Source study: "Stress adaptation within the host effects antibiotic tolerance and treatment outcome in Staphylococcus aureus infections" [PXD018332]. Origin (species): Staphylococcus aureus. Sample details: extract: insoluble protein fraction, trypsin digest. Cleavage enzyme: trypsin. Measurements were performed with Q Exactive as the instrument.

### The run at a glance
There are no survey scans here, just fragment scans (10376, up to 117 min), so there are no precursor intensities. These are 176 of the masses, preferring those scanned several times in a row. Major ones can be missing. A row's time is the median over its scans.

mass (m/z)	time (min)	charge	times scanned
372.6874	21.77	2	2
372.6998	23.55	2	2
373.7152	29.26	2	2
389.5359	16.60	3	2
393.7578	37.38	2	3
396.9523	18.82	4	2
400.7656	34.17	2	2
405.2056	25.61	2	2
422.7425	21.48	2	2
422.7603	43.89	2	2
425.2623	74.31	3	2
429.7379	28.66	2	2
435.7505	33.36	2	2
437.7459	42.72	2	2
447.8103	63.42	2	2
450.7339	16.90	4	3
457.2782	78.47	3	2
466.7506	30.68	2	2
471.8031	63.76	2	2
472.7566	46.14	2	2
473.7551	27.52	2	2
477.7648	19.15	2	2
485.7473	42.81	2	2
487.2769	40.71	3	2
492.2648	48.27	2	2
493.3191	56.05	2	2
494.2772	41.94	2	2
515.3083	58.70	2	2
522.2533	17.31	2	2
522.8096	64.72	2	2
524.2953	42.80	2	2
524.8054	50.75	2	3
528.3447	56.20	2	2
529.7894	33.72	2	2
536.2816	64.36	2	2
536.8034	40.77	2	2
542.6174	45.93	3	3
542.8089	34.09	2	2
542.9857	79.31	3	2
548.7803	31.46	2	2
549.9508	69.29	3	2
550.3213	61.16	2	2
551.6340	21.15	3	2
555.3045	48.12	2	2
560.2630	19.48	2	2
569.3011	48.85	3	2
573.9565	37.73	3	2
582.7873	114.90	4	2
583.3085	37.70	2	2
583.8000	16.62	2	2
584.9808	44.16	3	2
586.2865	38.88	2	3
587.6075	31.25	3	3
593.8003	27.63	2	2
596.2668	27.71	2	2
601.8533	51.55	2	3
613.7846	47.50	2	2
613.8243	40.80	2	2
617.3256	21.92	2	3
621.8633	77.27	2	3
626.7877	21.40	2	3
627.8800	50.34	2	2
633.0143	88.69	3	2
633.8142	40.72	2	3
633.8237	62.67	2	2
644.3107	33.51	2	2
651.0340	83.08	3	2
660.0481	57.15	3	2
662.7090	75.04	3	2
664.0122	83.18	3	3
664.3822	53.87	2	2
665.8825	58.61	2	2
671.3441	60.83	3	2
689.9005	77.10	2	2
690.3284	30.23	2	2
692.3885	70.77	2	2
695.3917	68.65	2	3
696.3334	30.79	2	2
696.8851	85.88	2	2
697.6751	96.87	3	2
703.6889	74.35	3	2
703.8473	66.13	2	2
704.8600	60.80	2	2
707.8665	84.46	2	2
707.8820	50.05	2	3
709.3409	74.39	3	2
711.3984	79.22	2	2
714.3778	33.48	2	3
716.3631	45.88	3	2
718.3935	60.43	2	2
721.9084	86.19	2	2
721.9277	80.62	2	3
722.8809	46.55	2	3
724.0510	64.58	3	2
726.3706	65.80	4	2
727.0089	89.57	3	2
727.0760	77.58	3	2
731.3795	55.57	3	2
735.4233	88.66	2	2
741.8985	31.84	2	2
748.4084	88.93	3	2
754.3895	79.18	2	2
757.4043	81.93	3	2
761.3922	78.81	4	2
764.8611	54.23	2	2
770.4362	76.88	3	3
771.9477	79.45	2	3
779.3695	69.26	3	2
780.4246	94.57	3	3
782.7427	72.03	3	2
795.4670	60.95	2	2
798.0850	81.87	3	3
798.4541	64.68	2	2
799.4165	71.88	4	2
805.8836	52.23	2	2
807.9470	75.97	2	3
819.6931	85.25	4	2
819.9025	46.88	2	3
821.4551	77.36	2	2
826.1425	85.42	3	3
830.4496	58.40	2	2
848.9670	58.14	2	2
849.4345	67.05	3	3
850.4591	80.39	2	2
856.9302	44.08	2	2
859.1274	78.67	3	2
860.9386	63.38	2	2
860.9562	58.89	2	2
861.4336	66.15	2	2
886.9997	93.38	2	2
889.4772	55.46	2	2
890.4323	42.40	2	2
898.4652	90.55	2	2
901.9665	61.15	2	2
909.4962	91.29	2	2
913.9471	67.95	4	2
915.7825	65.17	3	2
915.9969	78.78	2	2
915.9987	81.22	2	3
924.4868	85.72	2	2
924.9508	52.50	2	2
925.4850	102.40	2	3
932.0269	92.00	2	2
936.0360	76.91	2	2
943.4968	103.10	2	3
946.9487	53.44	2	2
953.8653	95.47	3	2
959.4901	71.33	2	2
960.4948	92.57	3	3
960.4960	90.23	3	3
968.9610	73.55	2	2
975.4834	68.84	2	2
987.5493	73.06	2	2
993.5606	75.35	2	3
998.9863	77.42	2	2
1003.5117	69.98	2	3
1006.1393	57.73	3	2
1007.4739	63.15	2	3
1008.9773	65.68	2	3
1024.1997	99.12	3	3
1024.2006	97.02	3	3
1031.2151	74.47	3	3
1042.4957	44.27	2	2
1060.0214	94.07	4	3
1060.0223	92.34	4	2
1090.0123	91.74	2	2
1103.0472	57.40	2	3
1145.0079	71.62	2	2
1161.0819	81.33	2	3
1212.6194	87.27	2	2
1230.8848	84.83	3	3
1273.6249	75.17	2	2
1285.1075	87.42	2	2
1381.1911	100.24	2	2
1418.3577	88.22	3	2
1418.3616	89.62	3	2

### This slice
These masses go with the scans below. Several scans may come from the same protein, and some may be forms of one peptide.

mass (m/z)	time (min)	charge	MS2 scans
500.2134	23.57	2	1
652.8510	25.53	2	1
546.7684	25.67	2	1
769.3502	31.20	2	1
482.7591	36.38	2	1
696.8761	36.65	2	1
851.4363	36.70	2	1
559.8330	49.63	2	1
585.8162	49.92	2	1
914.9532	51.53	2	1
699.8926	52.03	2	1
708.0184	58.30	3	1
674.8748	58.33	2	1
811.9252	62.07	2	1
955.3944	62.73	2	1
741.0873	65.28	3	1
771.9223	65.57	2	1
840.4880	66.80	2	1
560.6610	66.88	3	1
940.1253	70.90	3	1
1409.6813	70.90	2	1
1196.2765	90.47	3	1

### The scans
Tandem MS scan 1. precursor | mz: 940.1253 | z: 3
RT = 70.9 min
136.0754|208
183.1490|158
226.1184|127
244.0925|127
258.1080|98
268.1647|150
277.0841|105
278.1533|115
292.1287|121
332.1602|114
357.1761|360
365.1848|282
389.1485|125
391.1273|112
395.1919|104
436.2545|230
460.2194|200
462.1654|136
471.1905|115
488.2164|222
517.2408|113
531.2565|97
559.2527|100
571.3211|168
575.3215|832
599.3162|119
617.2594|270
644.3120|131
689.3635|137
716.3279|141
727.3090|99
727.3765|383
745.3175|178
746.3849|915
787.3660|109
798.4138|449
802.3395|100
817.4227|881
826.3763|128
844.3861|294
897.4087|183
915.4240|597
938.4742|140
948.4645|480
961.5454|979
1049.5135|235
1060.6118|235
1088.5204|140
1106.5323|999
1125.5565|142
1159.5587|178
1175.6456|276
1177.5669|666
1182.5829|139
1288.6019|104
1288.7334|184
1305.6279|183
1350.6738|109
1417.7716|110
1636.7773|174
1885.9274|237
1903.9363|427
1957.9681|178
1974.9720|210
Candidates, best first:
  QDIMEQVAPLGPAYQAGTMAGNPLSMK | high
From: Glutamate-1-semialdehyde 2,1-aminomutase 2 (hemL2, Q99T15)
Ions assigned: imm. Y 136.0754, int(GPA) 226.1184, b2+ 244.0925, int(EQ) 258.1080, int(VAP) 268.1647, y2+ 278.1533, int(YQ) 292.1287, int(PAY) 332.1602, b3+ 357.1761, y3+ 365.1848, int(MEQ) 389.1485, int(PLGPA) 436.2545, a4+ 460.2194, b4-NH3+ 471.1905, b4+ 488.2164, int(PAYQA) 531.2565, y5+ 575.3215, int(PLGPAY) 599.3162, b5+ 617.2594, y13-H2O++ 644.3120, y6+ 689.3635, b6-H2O+ 727.3090, b6+ 745.3175, y7+ 746.3849, y8+ 817.4227, b7-H2O+ 826.3763, b7+ 844.3861, b8-H2O+ 897.4087, b8+ 915.4240, y9+ 948.4645, y10+ 1049.5135, y11-H2O+ 1088.5204, y11+ 1106.5323, b10+ 1125.5565, y12-H2O+ 1159.5587, y12+ 1177.5669, b11+ 1182.5829, y13-NH3+ 1288.6019, y13+ 1305.6279, b13+ 1350.6738, y16+ 1636.7773, y19-H2O+ 1885.9274, y19+ 1903.9363, y20+ 1974.9720

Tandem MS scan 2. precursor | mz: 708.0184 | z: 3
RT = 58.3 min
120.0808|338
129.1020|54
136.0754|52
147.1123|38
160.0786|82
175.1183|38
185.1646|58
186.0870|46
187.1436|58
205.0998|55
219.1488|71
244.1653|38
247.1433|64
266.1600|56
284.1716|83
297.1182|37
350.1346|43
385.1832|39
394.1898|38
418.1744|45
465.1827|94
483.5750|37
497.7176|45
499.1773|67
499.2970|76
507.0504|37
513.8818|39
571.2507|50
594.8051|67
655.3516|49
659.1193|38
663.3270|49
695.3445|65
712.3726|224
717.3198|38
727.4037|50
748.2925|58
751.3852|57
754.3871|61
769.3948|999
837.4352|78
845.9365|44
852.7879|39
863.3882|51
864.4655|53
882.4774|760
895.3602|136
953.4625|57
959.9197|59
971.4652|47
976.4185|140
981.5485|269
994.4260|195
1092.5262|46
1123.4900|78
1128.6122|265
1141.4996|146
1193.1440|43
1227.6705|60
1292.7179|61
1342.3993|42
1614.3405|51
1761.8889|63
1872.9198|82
Candidates, best first:
  MTQGQSDFVFVIGGSNGLHK | high
From: Ribosomal RNA large subunit methyltransferase H (rlmH, P0C1V0)
Ions assigned: imm. F 120.0808, y1-H2O+ 129.1020, y1+ 147.1123, int(QG) 186.0870, a2+ 205.0998, int(FV-CO) 219.1488, int(FV) 247.1433, y2-H2O+ 266.1600, y2+ 284.1716, int(SDF) 350.1346, b4+ 418.1744, y6+ 655.3516, y7-NH3+ 695.3445, y7+ 712.3726, b7+ 748.2925, y8-H2O+ 751.3852, y8+ 769.3948, y9-H2O+ 864.4655, y9+ 882.4774, b8+ 895.3602, b9-H2O+ 976.4185, y10+ 981.5485, b9+ 994.4260, b10-H2O+ 1123.4900, y11+ 1128.6122, b10+ 1141.4996, y17+ 1761.8889, y18-NH3+ 1872.9198

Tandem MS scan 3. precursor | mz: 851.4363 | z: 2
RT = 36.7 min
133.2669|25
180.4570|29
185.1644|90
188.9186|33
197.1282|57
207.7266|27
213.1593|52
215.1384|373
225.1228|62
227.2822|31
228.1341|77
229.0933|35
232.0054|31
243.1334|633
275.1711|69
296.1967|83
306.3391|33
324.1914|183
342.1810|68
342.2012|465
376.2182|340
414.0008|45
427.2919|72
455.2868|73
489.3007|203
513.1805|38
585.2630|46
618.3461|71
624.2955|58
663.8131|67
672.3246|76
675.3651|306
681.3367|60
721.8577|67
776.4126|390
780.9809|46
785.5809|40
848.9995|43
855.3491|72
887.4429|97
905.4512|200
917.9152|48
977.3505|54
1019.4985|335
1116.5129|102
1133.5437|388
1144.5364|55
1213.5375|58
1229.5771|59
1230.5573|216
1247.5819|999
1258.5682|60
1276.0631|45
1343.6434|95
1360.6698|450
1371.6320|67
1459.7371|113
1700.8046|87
Candidates, best first:
  EIVINNNETGEITQK | high
From: Probable branched-chain-amino-acid aminotransferase (ilvE, P63512)
Ions assigned: int(IV-CO) 185.1644, int(IV) 213.1593, a2+ 215.1384, b2-H2O+ 225.1228, int(IN) 228.1341, int(NN) 229.0933, b2+ 243.1334, y2+ 275.1711, b3-H2O+ 324.1914, b3+ 342.2012, y3+ 376.2182, a4+ 427.2919, b4+ 455.2868, y4+ 489.3007, y5+ 618.3461, y11++ 624.2955, y12-NH3++ 672.3246, y6+ 675.3651, y13-NH3++ 721.8577, y7+ 776.4126, y8-H2O+ 887.4429, y8+ 905.4512, y9+ 1019.4985, y10-NH3+ 1116.5129, y10+ 1133.5437, y11-H2O+ 1229.5771, y11-NH3+ 1230.5573, y11+ 1247.5819, y12-NH3+ 1343.6434, y12+ 1360.6698, y13+ 1459.7371

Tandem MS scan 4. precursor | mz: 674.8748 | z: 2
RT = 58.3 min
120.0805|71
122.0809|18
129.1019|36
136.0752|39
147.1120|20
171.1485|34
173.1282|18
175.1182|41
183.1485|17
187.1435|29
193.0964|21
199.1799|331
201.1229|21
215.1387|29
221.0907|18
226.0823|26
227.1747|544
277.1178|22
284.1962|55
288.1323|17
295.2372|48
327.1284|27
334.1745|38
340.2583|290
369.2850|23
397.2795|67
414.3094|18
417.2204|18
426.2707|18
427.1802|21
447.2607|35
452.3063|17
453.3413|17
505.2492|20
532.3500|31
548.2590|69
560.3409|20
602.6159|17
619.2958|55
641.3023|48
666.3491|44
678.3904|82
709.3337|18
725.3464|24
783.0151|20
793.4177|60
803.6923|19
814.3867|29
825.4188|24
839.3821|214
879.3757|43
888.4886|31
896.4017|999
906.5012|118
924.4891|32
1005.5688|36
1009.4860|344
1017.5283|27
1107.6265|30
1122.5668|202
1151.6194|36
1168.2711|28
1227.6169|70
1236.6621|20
Candidates, best first:
  ILLIGYGAMNQR | high
From: 4-hydroxy-tetrahydrodipicolinate reductase (dapB, P63893)
Ions assigned: imm. Y 136.0752, y1+ 175.1182, int(GY-CO) 193.0964, a2+ 199.1799, int(GY) 221.0907, b2+ 227.1747, int(LIG) 284.1962, int(IGY) 334.1745, b3+ 340.2583, int(LLIG) 397.2795, y3+ 417.2204, int(LIGY) 447.2607, b4+ 453.3413, y9++ 505.2492, y4+ 548.2590, y5+ 619.2958, y7+ 839.3821, y8-NH3+ 879.3757, y8+ 896.4017, y9+ 1009.4860, y10+ 1122.5668

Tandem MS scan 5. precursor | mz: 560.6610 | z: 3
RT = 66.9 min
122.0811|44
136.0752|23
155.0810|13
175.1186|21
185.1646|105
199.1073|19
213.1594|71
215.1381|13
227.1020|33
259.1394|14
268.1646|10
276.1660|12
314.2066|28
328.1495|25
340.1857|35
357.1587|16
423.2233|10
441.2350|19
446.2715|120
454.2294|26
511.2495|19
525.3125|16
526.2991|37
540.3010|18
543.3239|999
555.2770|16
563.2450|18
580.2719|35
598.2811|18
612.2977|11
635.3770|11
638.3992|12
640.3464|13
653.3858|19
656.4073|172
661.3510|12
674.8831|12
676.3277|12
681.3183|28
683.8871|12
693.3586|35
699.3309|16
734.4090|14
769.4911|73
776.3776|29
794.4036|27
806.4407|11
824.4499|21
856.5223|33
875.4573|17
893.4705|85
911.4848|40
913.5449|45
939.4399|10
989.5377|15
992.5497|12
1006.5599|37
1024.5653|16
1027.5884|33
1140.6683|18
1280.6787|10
Candidates, best first:
  VITPELNGSILPGITR | high
From: Probable branched-chain-amino-acid aminotransferase (ilvE, P63512)
Ions assigned: int(PG) 155.0810, y1+ 175.1186, a2+ 185.1646, int(TP) 199.1073, b2+ 213.1594, int(IT) 215.1381, int(PE) 227.1020, y2-NH3+ 259.1394, int(LPG) 268.1646, y2+ 276.1660, b3+ 314.2066, int(TPE) 328.1495, int(PEL) 340.1857, int(ITPE) 441.2350, y4+ 446.2715, int(PELN) 454.2294, int(PELNG) 511.2495, y5-H2O+ 525.3125, y5-NH3+ 526.2991, b5+ 540.3010, y5+ 543.3239, int(PELNGS) 598.2811, b6-H2O+ 635.3770, y6-H2O+ 638.3992, b6+ 653.3858, y6+ 656.4073, y13-H2O++ 674.8831, y13++ 683.8871, y14++ 734.4090, y7+ 769.4911, b8-H2O+ 806.4407, b8+ 824.4499, y8+ 856.5223, b9-H2O+ 893.4705, b9+ 911.4848, y9+ 913.5449, b10-H2O+ 1006.5599, b10+ 1024.5653, y10+ 1027.5884, y11+ 1140.6683

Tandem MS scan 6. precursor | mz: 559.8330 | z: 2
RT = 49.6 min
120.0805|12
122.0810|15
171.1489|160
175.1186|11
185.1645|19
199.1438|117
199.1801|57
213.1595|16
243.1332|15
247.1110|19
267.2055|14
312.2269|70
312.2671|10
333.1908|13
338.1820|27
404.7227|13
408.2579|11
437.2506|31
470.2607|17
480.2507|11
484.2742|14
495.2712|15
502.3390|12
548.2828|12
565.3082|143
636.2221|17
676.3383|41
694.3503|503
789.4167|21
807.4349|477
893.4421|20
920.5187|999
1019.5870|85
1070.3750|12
Candidates, best first:
  VVLIEQVYR | high
From: Ribosomal RNA large subunit methyltransferase H (rlmH, P0C1V0)
Ions assigned: a2+ 171.1489, y1+ 175.1186, int(VL-CO) 185.1645, b2+ 199.1438, int(VL) 213.1595, int(IE) 243.1332, b3+ 312.2269, y2+ 338.1820, y3+ 437.2506, int(IEQV) 470.2607, int(LIEQ) 484.2742, y4-NH3+ 548.2828, y4+ 565.3082, y5-H2O+ 676.3383, y5+ 694.3503, y6-H2O+ 789.4167, y6+ 807.4349, y7+ 920.5187, y8+ 1019.5870

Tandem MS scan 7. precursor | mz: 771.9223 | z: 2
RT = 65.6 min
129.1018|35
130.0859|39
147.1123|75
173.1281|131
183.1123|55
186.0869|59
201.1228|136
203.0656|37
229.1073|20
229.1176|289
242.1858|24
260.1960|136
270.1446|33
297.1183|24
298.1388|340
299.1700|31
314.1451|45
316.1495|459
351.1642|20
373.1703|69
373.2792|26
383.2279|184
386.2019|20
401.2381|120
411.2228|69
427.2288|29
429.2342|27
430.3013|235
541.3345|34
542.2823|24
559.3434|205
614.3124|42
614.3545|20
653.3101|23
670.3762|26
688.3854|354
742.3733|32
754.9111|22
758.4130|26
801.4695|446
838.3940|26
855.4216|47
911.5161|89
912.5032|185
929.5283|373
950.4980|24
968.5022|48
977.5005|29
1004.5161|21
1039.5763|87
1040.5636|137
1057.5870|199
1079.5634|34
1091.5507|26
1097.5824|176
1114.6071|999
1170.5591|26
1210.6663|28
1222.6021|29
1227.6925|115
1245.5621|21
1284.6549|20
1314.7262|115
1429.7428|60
Candidates, best first:
  LDSLGQQLEEGLLK | high
From: Glutamate-1-semialdehyde 2,1-aminomutase 2 (hemL2, Q99T15)
Ions assigned: y1-H2O+ 129.1018, y1-NH3+ 130.0859, y1+ 147.1123, int(GQ) 186.0869, a2+ 201.1228, int(DS) 203.0656, b2+ 229.1176, y2-H2O+ 242.1858, y2+ 260.1960, b3-H2O+ 298.1388, int(LGQ) 299.1700, int(GQQ) 314.1451, b3+ 316.1495, int(DSLG) 373.1703, y3+ 373.2792, int(SLGQ) 386.2019, y7++ 401.2381, b4-H2O+ 411.2228, int(LGQQ) 427.2288, b4+ 429.2342, y4+ 430.3013, y5-H2O+ 541.3345, y5+ 559.3434, b6+ 614.3124, y11++ 614.3545, y6-H2O+ 670.3762, y6+ 688.3854, b7+ 742.3733, y7+ 801.4695, y8-H2O+ 911.5161, y8-NH3+ 912.5032, y8+ 929.5283, y9-H2O+ 1039.5763, y9-NH3+ 1040.5636, y9+ 1057.5870, y10-NH3+ 1097.5824, y10+ 1114.6071, b11+ 1170.5591, y11-NH3+ 1210.6663, y11+ 1227.6925, y12+ 1314.7262, y13+ 1429.7428

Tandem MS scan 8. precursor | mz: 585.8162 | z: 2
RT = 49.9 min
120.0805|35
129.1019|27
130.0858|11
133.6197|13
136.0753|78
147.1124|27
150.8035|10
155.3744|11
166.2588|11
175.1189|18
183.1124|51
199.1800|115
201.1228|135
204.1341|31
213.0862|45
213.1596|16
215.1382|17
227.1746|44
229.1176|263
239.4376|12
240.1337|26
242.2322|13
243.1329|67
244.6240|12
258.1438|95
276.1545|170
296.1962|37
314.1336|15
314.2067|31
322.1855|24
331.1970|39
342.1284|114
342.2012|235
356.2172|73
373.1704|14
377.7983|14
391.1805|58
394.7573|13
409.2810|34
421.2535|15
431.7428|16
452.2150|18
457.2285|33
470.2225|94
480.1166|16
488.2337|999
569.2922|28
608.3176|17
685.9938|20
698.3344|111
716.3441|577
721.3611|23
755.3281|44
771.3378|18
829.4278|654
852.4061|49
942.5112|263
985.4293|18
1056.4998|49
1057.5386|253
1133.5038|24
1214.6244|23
Candidates, best first:
  IDIIEVPDEK | high
From: Ribosomal RNA large subunit methyltransferase H (rlmH, P0C1V0)
Ions assigned: y1-H2O+ 129.1019, y1-NH3+ 130.0858, y1+ 147.1124, int(II-CO) 199.1800, a2+ 201.1228, int(PD) 213.0862, int(IE-CO) 215.1382, int(II) 227.1746, b2+ 229.1176, int(IE) 243.1329, y2-H2O+ 258.1438, y2+ 276.1545, a3+ 314.2067, int(PDE) 342.1284, b3+ 342.2012, int(IIE) 356.2172, y3-H2O+ 373.1704, y3+ 391.1805, y4-H2O+ 470.2225, y4+ 488.2337, y5-H2O+ 569.2922, y6-H2O+ 698.3344, y6+ 716.3441, y7+ 829.4278, y8+ 942.5112, y9+ 1057.5386

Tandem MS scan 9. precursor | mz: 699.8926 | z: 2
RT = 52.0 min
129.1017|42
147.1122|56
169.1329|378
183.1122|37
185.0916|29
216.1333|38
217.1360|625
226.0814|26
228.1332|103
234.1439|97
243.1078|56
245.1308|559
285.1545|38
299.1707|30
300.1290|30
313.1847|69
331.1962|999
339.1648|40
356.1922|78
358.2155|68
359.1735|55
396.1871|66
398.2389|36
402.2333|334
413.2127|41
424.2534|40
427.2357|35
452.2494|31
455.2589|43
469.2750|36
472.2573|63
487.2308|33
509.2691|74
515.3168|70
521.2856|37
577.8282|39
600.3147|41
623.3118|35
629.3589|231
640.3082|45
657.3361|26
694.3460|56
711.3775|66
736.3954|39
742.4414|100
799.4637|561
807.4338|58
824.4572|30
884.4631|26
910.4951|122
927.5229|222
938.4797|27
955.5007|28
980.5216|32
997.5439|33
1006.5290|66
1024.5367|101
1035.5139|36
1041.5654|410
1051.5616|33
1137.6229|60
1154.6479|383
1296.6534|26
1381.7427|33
Candidates, best first:
  LMLNQGINLAPSK | high
From: Glutamate-1-semialdehyde 2,1-aminomutase 2 (hemL2, Q99T15)
Ions assigned: y1-H2O+ 129.1017, y1+ 147.1122, int(PS) 185.0916, y2-H2O+ 216.1333, a2+ 217.1360, int(LN) 228.1332, y2+ 234.1439, int(NQ) 243.1078, b2+ 245.1308, int(GIN) 285.1545, int(QGI) 299.1707, int(NQG) 300.1290, y3-H2O+ 313.1847, y3+ 331.1962, int(LNQ) 356.1922, b3+ 358.2155, int(MLN) 359.1735, int(GINL) 398.2389, y4+ 402.2333, int(LNQG) 413.2127, y9-H2O++ 455.2589, b4+ 472.2573, int(MLNQ) 487.2308, y5+ 515.3168, y10++ 521.2856, y11++ 577.8282, b5+ 600.3147, y6+ 629.3589, b6-NH3+ 640.3082, b6+ 657.3361, y7+ 742.4414, y8+ 799.4637, b8+ 884.4631, y9-NH3+ 910.4951, y9+ 927.5229, b9-NH3+ 980.5216, b9+ 997.5439, y10-NH3+ 1024.5367, y10+ 1041.5654, b10-NH3+ 1051.5616, y11-NH3+ 1137.6229, y11+ 1154.6479

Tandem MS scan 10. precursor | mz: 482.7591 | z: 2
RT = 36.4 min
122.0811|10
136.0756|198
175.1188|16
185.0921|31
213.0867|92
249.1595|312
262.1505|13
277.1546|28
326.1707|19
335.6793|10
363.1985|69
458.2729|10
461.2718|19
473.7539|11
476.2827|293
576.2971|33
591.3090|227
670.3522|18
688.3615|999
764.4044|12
Candidates, best first:
  YIPDITSR | high
From: DNA polymerase I (polA, A0AB74Q1J9)
Ions assigned: imm. Y 136.0756, y1+ 175.1188, int(PD-CO) 185.0921, int(PD) 213.0867, a2+ 249.1595, y2+ 262.1505, b2+ 277.1546, int(IPD) 326.1707, y6-H2O++ 335.6793, y3+ 363.1985, y4-H2O+ 458.2729, prec-H2O++ 473.7539, y4+ 476.2827, y5+ 591.3090, y6-H2O+ 670.3522, y6+ 688.3615

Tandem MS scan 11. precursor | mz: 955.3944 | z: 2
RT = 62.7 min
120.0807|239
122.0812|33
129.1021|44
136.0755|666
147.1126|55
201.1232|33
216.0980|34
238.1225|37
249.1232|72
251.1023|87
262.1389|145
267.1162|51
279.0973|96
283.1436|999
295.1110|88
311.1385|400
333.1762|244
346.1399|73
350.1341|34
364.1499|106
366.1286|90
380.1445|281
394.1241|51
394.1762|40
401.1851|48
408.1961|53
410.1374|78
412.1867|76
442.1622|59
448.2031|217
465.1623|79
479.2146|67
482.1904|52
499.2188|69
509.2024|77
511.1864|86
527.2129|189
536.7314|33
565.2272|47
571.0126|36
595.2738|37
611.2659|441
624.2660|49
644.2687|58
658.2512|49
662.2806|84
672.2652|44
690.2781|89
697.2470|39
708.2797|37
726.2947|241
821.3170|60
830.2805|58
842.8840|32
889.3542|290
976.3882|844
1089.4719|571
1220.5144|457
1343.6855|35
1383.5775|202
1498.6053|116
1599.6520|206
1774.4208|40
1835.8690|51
Candidates, best first:
  YFTDYMLSYDYDADK | high
From: Probable branched-chain-amino-acid aminotransferase (ilvE, P63512)
Ions assigned: imm. F 120.0807, y1-H2O+ 129.1021, imm. Y 136.0755, y1+ 147.1126, int(LS) 201.1232, int(FT) 249.1232, int(SY) 251.1023, y2+ 262.1389, int(YM-CO) 267.1162, int(DY) 279.0973, a2+ 283.1436, int(YM) 295.1110, b2+ 311.1385, y3+ 333.1762, int(FTD-H2O) 346.1399, int(YDA) 350.1341, int(FTD) 364.1499, int(SYD) 366.1286, int(TDY) 380.1445, int(DYD) 394.1241, b3-H2O+ 394.1762, int(YML) 408.1961, int(DYM) 410.1374, b3+ 412.1867, int(YDY) 442.1622, y4+ 448.2031, int(DYDA) 465.1623, int(LSYD) 479.2146, a4+ 499.2188, b4-H2O+ 509.2024, int(TDYM) 511.1864, b4+ 527.2129, y9-NH3++ 536.7314, y5+ 611.2659, a5+ 662.2806, b5-H2O+ 672.2652, b5+ 690.2781, y6-H2O+ 708.2797, y6+ 726.2947, b6+ 821.3170, y7+ 889.3542, y8+ 976.3882, y9+ 1089.4719, y10+ 1220.5144, y11+ 1383.5775, y12+ 1498.6053, y13+ 1599.6520

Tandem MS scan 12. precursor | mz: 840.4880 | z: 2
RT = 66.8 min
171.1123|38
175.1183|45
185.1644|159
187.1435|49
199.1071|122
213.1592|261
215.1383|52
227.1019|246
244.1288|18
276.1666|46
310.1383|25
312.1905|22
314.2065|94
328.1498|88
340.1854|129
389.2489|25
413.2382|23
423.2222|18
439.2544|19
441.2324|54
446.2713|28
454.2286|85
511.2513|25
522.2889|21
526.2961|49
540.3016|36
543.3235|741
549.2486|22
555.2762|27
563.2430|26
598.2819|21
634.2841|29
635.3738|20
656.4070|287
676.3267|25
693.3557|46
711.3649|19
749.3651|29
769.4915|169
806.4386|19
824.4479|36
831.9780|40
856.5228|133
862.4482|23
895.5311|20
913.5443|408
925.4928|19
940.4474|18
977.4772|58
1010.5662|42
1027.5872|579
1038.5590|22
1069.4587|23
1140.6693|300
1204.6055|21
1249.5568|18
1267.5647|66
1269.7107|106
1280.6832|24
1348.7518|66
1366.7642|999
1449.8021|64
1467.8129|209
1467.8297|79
Same neutral mass as scan 5, at another charge and at about the same time. Shared peaks include that scan's y4+, y5+, y6+, y7+, y8+, y9+, y10+ and y11+.
Candidates, best first:
  VITPELNGSILPGITR | high
From: Probable branched-chain-amino-acid aminotransferase (ilvE, P63512)
Ions assigned: int(GI) 171.1123, y1+ 175.1183, a2+ 185.1644, int(IT-CO) 187.1435, int(TP) 199.1071, b2+ 213.1592, int(IT) 215.1383, int(PE) 227.1019, y2+ 276.1666, int(TPE-H2O) 310.1383, int(ITP) 312.1905, b3+ 314.2065, int(TPE) 328.1498, int(PEL) 340.1854, y3+ 389.2489, int(ITPE) 441.2324, y4+ 446.2713, int(PELN) 454.2286, int(PELNG) 511.2513, b5-H2O+ 522.2889, y5-NH3+ 526.2961, b5+ 540.3016, y5+ 543.3235, int(PELNGS) 598.2819, y6+ 656.4070, y7+ 769.4915, b8-H2O+ 806.4386, b8+ 824.4479, prec-NH3++ 831.9780, y8+ 856.5228, y9-H2O+ 895.5311, y9+ 913.5443, y10-NH3+ 1010.5662, y10+ 1027.5872, y11+ 1140.6693, y12+ 1269.7107, y13-H2O+ 1348.7518, y13+ 1366.7642, y14-H2O+ 1449.8021, y14+ 1467.8129

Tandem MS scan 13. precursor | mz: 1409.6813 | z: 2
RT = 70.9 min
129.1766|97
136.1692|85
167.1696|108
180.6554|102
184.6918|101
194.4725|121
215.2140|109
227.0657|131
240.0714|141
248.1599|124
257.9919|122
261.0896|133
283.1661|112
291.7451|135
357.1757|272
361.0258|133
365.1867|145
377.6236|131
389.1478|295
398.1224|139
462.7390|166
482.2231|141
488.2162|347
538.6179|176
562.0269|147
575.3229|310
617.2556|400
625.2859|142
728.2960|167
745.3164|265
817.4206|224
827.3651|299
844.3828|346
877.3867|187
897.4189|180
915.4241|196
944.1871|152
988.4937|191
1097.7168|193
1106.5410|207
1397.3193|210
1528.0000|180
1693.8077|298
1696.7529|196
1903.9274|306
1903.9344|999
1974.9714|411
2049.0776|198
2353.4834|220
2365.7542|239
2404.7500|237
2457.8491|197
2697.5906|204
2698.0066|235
The same neutral mass as scan 1, in a different charge state and at about the same time. Shared peaks include that scan's b7+, b8+, y3+, y5+, y8+, y11+, y19+ and y20+.
Candidates, best first:
  QDIMEQVAPLGPAYQAGTMAGNPLSMK | fairly high
From: Glutamate-1-semialdehyde 2,1-aminomutase 2 (hemL2, Q99T15)
Ions assigned: b2-NH3+ 227.0657, int(ME) 261.0896, b3+ 357.1757, y3+ 365.1867, int(MEQ) 389.1478, b4+ 488.2162, y5+ 575.3229, b5+ 617.2556, b6-NH3+ 728.2960, b6+ 745.3164, y8+ 817.4206, b7-NH3+ 827.3651, b7+ 844.3828, b8-H2O+ 897.4189, b8+ 915.4241, y11+ 1106.5410, y17+ 1693.8077, y19+ 1903.9344, y20+ 1974.9714

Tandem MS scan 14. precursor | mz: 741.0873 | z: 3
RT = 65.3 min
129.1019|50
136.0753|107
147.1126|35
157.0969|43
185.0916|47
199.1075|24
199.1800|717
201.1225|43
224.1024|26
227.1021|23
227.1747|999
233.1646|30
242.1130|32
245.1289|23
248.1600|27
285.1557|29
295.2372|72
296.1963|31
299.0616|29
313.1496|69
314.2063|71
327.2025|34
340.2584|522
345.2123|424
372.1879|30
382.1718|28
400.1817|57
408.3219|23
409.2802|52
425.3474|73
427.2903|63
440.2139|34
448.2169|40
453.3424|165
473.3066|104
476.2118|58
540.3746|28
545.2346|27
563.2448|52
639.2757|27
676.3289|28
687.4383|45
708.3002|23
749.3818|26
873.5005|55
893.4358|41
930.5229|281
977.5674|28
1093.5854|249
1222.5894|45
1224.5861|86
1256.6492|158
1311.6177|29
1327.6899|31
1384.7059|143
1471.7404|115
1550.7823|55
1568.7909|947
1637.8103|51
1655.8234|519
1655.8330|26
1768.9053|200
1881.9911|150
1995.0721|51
Candidates, best first:
  LLIILSPSGAYYGGETLKPTK | high
From: Probable branched-chain-amino-acid aminotransferase (ilvE, P63512)
Ions assigned: y1-H2O+ 129.1019, imm. Y 136.0753, y1+ 147.1126, int(SP-CO) 157.0969, int(SP) 185.0916, int(PT) 199.1075, a2+ 199.1800, int(LS) 201.1225, int(PSG-H2O) 224.1024, b2+ 227.1747, int(PSG) 242.1130, y2+ 248.1600, int(ILS-H2O) 296.1963, int(PSGA) 313.1496, int(ILS) 314.2063, y3-H2O+ 327.2025, b3+ 340.2584, y3+ 345.2123, a4+ 425.3474, int(IILS) 427.2903, b4+ 453.3424, y4+ 473.3066, int(PSGAY) 476.2118, int(PSGAYY) 639.2757, y6+ 687.4383, y8+ 873.5005, y9+ 930.5229, y10+ 1093.5854, y11+ 1256.6492, y12+ 1327.6899, y13+ 1384.7059, y14+ 1471.7404, y15-H2O+ 1550.7823, y15+ 1568.7909, y16-H2O+ 1637.8103, y16+ 1655.8234, y17+ 1768.9053, y18+ 1881.9911, y19+ 1995.0721

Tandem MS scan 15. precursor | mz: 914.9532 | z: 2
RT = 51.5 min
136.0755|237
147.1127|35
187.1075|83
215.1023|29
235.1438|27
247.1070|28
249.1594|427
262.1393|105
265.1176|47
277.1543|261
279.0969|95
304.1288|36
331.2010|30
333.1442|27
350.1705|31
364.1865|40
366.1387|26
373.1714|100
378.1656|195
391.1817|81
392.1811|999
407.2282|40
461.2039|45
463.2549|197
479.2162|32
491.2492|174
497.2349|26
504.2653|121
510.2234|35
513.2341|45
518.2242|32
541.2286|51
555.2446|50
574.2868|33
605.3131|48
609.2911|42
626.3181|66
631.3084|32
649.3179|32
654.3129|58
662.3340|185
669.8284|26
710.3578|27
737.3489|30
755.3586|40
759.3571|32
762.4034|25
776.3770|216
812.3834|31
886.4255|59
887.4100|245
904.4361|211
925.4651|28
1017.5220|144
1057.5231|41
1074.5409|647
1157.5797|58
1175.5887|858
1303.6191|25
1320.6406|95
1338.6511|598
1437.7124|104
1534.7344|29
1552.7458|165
Candidates, best first:
  LYDVYTGIQNGTLEDK | high
From: Probable branched-chain-amino-acid aminotransferase (ilvE, P63512)
Ions assigned: imm. Y 136.0755, y1+ 147.1127, int(DV-CO) 187.1075, int(DV) 215.1023, int(YT-H2O) 247.1070, a2+ 249.1594, y2+ 262.1393, int(YT) 265.1176, b2+ 277.1543, int(YD) 279.0969, a3+ 364.1865, y3-H2O+ 373.1714, int(YDV) 378.1656, y3+ 391.1817, b3+ 392.1811, a4+ 463.2549, int(DVYT) 479.2162, b4+ 491.2492, y4+ 504.2653, int(YDVY) 541.2286, y5+ 605.3131, a5+ 626.3181, b5+ 654.3129, y6+ 662.3340, y12++ 669.8284, y13-H2O++ 710.3578, b6-H2O+ 737.3489, b6+ 755.3586, y7-NH3+ 759.3571, y7+ 776.3770, b7+ 812.3834, y8-H2O+ 886.4255, y8-NH3+ 887.4100, y8+ 904.4361, b8+ 925.4651, y9+ 1017.5220, y10-NH3+ 1057.5231, y10+ 1074.5409, y11-H2O+ 1157.5797, y11+ 1175.5887, y12-H2O+ 1320.6406, y12+ 1338.6511, y13+ 1437.7124, y14-H2O+ 1534.7344, y14+ 1552.7458

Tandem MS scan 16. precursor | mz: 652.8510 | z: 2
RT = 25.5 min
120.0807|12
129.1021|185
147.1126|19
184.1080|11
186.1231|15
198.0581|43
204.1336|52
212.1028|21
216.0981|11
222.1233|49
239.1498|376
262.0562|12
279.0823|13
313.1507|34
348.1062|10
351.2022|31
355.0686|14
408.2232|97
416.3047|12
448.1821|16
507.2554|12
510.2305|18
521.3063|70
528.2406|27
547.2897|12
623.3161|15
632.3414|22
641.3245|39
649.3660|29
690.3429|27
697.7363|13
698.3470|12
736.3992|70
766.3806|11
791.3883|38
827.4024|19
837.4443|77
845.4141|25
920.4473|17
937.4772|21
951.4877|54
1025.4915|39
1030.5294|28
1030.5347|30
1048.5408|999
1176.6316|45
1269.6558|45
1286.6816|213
Candidates, best first:
  QKPNTSQLGFGK | high
From: Probable branched-chain-amino-acid aminotransferase (ilvE, P63512)
Ions assigned: imm. F 120.0807, y1-H2O+ 129.1021, y1+ 147.1126, int(PN-CO) 184.1080, y2-H2O+ 186.1231, y2+ 204.1336, int(PN) 212.1028, int(NT) 216.0981, b2-H2O+ 239.1498, int(PNT) 313.1507, y3+ 351.2022, y4+ 408.2232, y5+ 521.3063, int(PNTSQ) 528.2406, y6-NH3+ 632.3414, int(PNTSQL) 641.3245, y6+ 649.3660, y7+ 736.3992, b7-H2O+ 766.3806, y8+ 837.4443, b9-NH3+ 937.4772, y9+ 951.4877, y10-H2O+ 1030.5294, y10+ 1048.5408, y11+ 1176.6316

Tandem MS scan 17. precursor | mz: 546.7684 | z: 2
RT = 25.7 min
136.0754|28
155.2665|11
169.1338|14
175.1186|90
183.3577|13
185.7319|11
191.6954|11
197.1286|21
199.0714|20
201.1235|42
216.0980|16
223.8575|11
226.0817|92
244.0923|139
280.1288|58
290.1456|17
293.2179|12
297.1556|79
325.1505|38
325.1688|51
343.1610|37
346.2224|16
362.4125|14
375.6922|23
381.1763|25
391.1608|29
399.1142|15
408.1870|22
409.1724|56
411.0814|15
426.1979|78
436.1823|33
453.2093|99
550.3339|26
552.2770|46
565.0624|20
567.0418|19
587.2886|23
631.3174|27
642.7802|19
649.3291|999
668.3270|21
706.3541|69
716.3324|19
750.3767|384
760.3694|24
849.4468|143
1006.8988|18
Candidates, best first:
  ENVTPVYDR | high
From: 4-hydroxy-tetrahydrodipicolinate reductase (dapB, P63893)
Ions assigned: imm. Y 136.0754, int(PV-CO) 169.1338, y1+ 175.1186, int(PV) 197.1286, int(VT) 201.1235, a2+ 216.0980, b2-H2O+ 226.0817, b2+ 244.0923, y2+ 290.1456, b3-H2O+ 325.1505, y5++ 325.1688, b3+ 343.1610, y6++ 375.6922, b4-H2O+ 426.1979, y3-NH3+ 436.1823, y3+ 453.2093, y4+ 552.2770, y5-H2O+ 631.3174, y5+ 649.3291, y6+ 750.3767, y7+ 849.4468

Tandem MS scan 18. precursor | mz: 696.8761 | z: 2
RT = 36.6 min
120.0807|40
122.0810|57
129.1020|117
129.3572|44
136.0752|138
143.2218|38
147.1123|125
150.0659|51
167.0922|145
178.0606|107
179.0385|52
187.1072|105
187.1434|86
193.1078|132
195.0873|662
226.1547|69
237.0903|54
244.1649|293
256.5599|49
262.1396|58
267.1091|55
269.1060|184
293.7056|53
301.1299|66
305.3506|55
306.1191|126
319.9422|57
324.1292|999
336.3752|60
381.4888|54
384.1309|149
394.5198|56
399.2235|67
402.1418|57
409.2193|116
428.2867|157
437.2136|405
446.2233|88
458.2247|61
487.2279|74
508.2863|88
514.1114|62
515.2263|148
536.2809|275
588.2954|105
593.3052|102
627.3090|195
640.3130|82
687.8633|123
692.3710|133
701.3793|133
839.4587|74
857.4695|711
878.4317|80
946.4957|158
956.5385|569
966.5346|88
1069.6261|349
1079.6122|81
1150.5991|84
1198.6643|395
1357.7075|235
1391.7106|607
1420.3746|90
Candidates, best first:
  GHEIVGVIENTPK | high
From: 4-hydroxy-tetrahydrodipicolinate reductase (dapB, P63893)
Ions assigned: y1-H2O+ 129.1020, y1+ 147.1123, a2+ 167.0922, b2+ 195.0873, y2-H2O+ 226.1547, y2+ 244.1649, int(HE) 267.1091, b3-H2O+ 306.1191, b3+ 324.1292, int(EIVG) 399.2235, a4+ 409.2193, b4+ 437.2136, int(IENT) 458.2247, a5+ 508.2863, b5+ 536.2809, y5+ 588.2954, b6+ 593.3052, b7+ 692.3710, y6+ 701.3793, y8-H2O+ 839.4587, y8+ 857.4695, y9+ 956.5385, y10+ 1069.6261, y11+ 1198.6643

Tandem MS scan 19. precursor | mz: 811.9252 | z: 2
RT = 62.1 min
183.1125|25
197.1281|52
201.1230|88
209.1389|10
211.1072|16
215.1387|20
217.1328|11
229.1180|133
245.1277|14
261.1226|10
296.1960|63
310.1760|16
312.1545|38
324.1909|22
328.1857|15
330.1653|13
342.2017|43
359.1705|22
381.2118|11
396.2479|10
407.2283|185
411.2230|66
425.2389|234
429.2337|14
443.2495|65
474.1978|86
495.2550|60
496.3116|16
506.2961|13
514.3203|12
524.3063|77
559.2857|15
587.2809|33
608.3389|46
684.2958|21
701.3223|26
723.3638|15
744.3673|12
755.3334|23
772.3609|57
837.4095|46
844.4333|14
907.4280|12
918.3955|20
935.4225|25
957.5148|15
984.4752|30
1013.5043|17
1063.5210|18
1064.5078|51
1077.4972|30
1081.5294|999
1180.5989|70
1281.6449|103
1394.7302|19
Candidates, best first:
  EVITVPFNDINAYK | high
From: Glutamate-1-semialdehyde 2,1-aminomutase 2 (hemL2, Q99T15)
Ions assigned: int(VP) 197.1281, a2+ 201.1230, b2-H2O+ 211.1072, int(IT) 215.1387, int(PF-CO) 217.1328, b2+ 229.1180, int(PF) 245.1277, y2+ 310.1760, b3-H2O+ 324.1909, b3+ 342.2017, int(PFN) 359.1705, y3+ 381.2118, b4-H2O+ 425.2389, b4+ 443.2495, int(PFND) 474.1978, y4+ 495.2550, b5-H2O+ 524.3063, int(PFNDI) 587.2809, y5+ 608.3389, int(PFNDIN) 701.3223, y6+ 723.3638, y7+ 837.4095, y8+ 984.4752, y9-H2O+ 1063.5210, y9-NH3+ 1064.5078, y9+ 1081.5294, y10+ 1180.5989, y11+ 1281.6449, y12+ 1394.7302

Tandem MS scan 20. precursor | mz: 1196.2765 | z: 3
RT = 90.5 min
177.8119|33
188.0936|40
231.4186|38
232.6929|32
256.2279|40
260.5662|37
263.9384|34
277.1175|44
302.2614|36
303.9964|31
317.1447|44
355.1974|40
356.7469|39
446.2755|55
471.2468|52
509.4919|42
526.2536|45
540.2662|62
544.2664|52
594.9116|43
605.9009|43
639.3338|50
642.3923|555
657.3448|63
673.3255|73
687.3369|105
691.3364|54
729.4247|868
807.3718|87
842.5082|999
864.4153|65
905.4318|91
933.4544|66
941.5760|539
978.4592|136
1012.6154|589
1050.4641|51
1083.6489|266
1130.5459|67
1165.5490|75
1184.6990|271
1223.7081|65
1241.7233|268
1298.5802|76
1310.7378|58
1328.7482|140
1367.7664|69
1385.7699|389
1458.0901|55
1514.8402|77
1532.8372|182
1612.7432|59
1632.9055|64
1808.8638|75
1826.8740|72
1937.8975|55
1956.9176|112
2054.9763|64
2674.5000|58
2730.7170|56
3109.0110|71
Candidates, best first:
  VSIDELFESYDKGELTEVFGSGTAAVISPVGTLR | high
From: Probable branched-chain-amino-acid aminotransferase (ilvE, P63512)
Ions assigned: int(FE) 277.1175, int(SGTA) 317.1447, int(PVGT) 355.1974, y4+ 446.2755, int(IDEL) 471.2468, b5-H2O+ 526.2536, b5+ 544.2664, b6-H2O+ 639.3338, y6+ 642.3923, b6+ 657.3448, y7+ 729.4247, y8+ 842.5082, b16-NH3++ 905.4318, b8+ 933.4544, y9+ 941.5760, b17++ 978.4592, y10+ 1012.6154, y11+ 1083.6489, b10-H2O+ 1165.5490, y12+ 1184.6990, y13-H2O+ 1223.7081, y13+ 1241.7233, b11+ 1298.5802, y14-H2O+ 1310.7378, y14+ 1328.7482, y15-H2O+ 1367.7664, y15+ 1385.7699, y16-H2O+ 1514.8402, y16+ 1532.8372, b14+ 1612.7432, b16-H2O+ 1808.8638, b16+ 1826.8740, b17-H2O+ 1937.8975, b18+ 2054.9763

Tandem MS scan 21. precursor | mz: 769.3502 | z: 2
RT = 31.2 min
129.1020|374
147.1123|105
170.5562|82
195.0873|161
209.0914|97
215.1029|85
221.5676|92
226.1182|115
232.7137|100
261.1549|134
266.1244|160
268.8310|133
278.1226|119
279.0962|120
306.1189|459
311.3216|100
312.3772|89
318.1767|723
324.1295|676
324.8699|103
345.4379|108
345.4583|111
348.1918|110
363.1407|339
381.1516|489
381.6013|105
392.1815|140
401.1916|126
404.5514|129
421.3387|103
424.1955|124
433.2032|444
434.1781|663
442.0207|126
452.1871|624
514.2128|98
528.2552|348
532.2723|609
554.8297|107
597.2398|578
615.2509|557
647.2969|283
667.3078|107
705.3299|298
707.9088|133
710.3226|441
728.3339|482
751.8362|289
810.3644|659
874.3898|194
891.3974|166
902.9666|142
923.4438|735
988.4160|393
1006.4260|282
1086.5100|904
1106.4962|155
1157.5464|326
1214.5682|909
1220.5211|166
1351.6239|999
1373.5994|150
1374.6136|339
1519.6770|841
Candidates, best first:
  EGHGAYLYDVDGNK | high
From: Glutamate-1-semialdehyde 2,1-aminomutase 2 (hemL2, Q99T15)
Ions assigned: y1-H2O+ 129.1020, y1+ 147.1123, int(GH) 195.0873, int(DV) 215.1029, y2+ 261.1549, int(HGA) 266.1244, int(YD) 279.0962, b3-H2O+ 306.1189, y3+ 318.1767, b3+ 324.1295, int(AYL) 348.1918, b4-H2O+ 363.1407, b4+ 381.1516, int(LYD) 392.1815, a5+ 424.1955, y4+ 433.2032, b5-H2O+ 434.1781, b5+ 452.1871, y5+ 532.2723, b6-H2O+ 597.2398, b6+ 615.2509, y6+ 647.2969, y12-H2O++ 667.3078, b7-H2O+ 710.3226, b7+ 728.3339, y7+ 810.3644, b8+ 891.3974, y8+ 923.4438, b9-H2O+ 988.4160, b9+ 1006.4260, y9+ 1086.5100, y10+ 1157.5464, y11+ 1214.5682, b11+ 1220.5211, y12+ 1351.6239

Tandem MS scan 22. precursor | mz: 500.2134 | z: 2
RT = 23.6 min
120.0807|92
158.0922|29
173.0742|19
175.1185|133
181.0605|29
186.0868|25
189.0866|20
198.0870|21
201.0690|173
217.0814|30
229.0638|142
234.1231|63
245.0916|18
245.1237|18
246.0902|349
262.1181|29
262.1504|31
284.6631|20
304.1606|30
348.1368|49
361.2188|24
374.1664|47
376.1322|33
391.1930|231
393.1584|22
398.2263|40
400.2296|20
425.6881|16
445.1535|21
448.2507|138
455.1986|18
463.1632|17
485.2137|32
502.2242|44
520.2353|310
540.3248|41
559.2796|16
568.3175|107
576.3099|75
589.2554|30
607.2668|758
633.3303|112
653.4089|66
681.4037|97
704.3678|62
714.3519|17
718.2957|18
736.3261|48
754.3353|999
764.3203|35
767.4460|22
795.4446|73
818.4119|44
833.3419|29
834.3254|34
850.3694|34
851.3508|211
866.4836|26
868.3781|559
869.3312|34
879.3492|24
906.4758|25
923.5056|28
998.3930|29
Candidates, best first:
  MNFSESER | high
From: Glutamate-1-semialdehyde 2,1-aminomutase 2 (hemL2, Q99T15)
Ions assigned: imm. F 120.0807, y1-NH3+ 158.0922, y1+ 175.1185, int(SE-CO) 189.0866, int(SE) 217.0814, b2-NH3+ 229.0638, int(NF-CO) 234.1231, b2+ 246.0902, int(NF) 262.1181, y2+ 304.1606, y3-NH3+ 374.1664, b3-NH3+ 376.1322, y3+ 391.1930, b3+ 393.1584, y7-H2O++ 425.6881, b4-NH3+ 463.1632, y4-H2O+ 502.2242, y4+ 520.2353, y5-H2O+ 589.2554, y5+ 607.2668, y6-H2O+ 736.3261, y6+ 754.3353, y7-H2O+ 850.3694, y7-NH3+ 851.3508, y7+ 868.3781

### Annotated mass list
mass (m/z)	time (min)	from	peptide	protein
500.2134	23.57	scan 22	MNFSESER	hemL2
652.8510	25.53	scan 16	QKPNTSQLGFGK	ilvE
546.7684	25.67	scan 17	ENVTPVYDR	dapB
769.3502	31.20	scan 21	EGHGAYLYDVDGNK	hemL2
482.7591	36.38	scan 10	YIPDITSR	polA
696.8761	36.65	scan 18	GHEIVGVIENTPK	dapB
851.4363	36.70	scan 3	EIVINNNETGEITQK	ilvE
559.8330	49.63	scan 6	VVLIEQVYR	rlmH
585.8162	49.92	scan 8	IDIIEVPDEK	rlmH
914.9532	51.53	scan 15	LYDVYTGIQNGTLEDK	ilvE
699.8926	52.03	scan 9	LMLNQGINLAPSK	hemL2
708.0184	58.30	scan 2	MTQGQSDFVFVIGGSNGLHK	rlmH
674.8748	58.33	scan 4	ILLIGYGAMNQR	dapB
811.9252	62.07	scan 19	EVITVPFNDINAYK	hemL2
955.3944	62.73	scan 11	YFTDYMLSYDYDADK	ilvE
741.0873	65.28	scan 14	LLIILSPSGAYYGGETLKPTK	ilvE
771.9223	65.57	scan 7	LDSLGQQLEEGLLK	hemL2
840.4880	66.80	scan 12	VITPELNGSILPGITR	ilvE
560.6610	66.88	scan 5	VITPELNGSILPGITR	ilvE
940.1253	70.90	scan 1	QDIMEQVAPLGPAYQAGTMAGNPLSMK	hemL2
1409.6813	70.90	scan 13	QDIMEQVAPLGPAYQAGTMAGNPLSMK	hemL2
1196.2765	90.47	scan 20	VSIDELFESYDKGELTEVFGSGTAAVISPVGTLR	ilvE

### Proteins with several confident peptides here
- Scans 1, 7, 9, 13, 19, 21 and 22: 6 peptides of Glutamate-1-semialdehyde 2,1-aminomutase 2 (hemL2, Q99T15). These scans cover residues 1-8, 41-54, 178-191, 283-309, 327-340 and 387-399 of its 429 residues.
- Scans 2, 6 and 8: 3 peptides of Ribosomal RNA large subunit methyltransferase H (rlmH, P0C1V0). These scans cover residues 33-42, 96-115 and 139-147 of its 159 residues.
- Scans 3, 5, 11, 12, 14, 15, 16 and 20: 7 peptides of Probable branched-chain-amino-acid aminotransferase (ilvE, P63512). These scans cover residues 15-41, 157-177, 246-261, 280-313 and 318-348 of its 358 residues.
- Scans 4, 17 and 18: 3 peptides of 4-hydroxy-tetrahydrodipicolinate reductase (dapB, P63893). These scans cover residues 3-14, 23-35 and 159-167 of its 240 residues.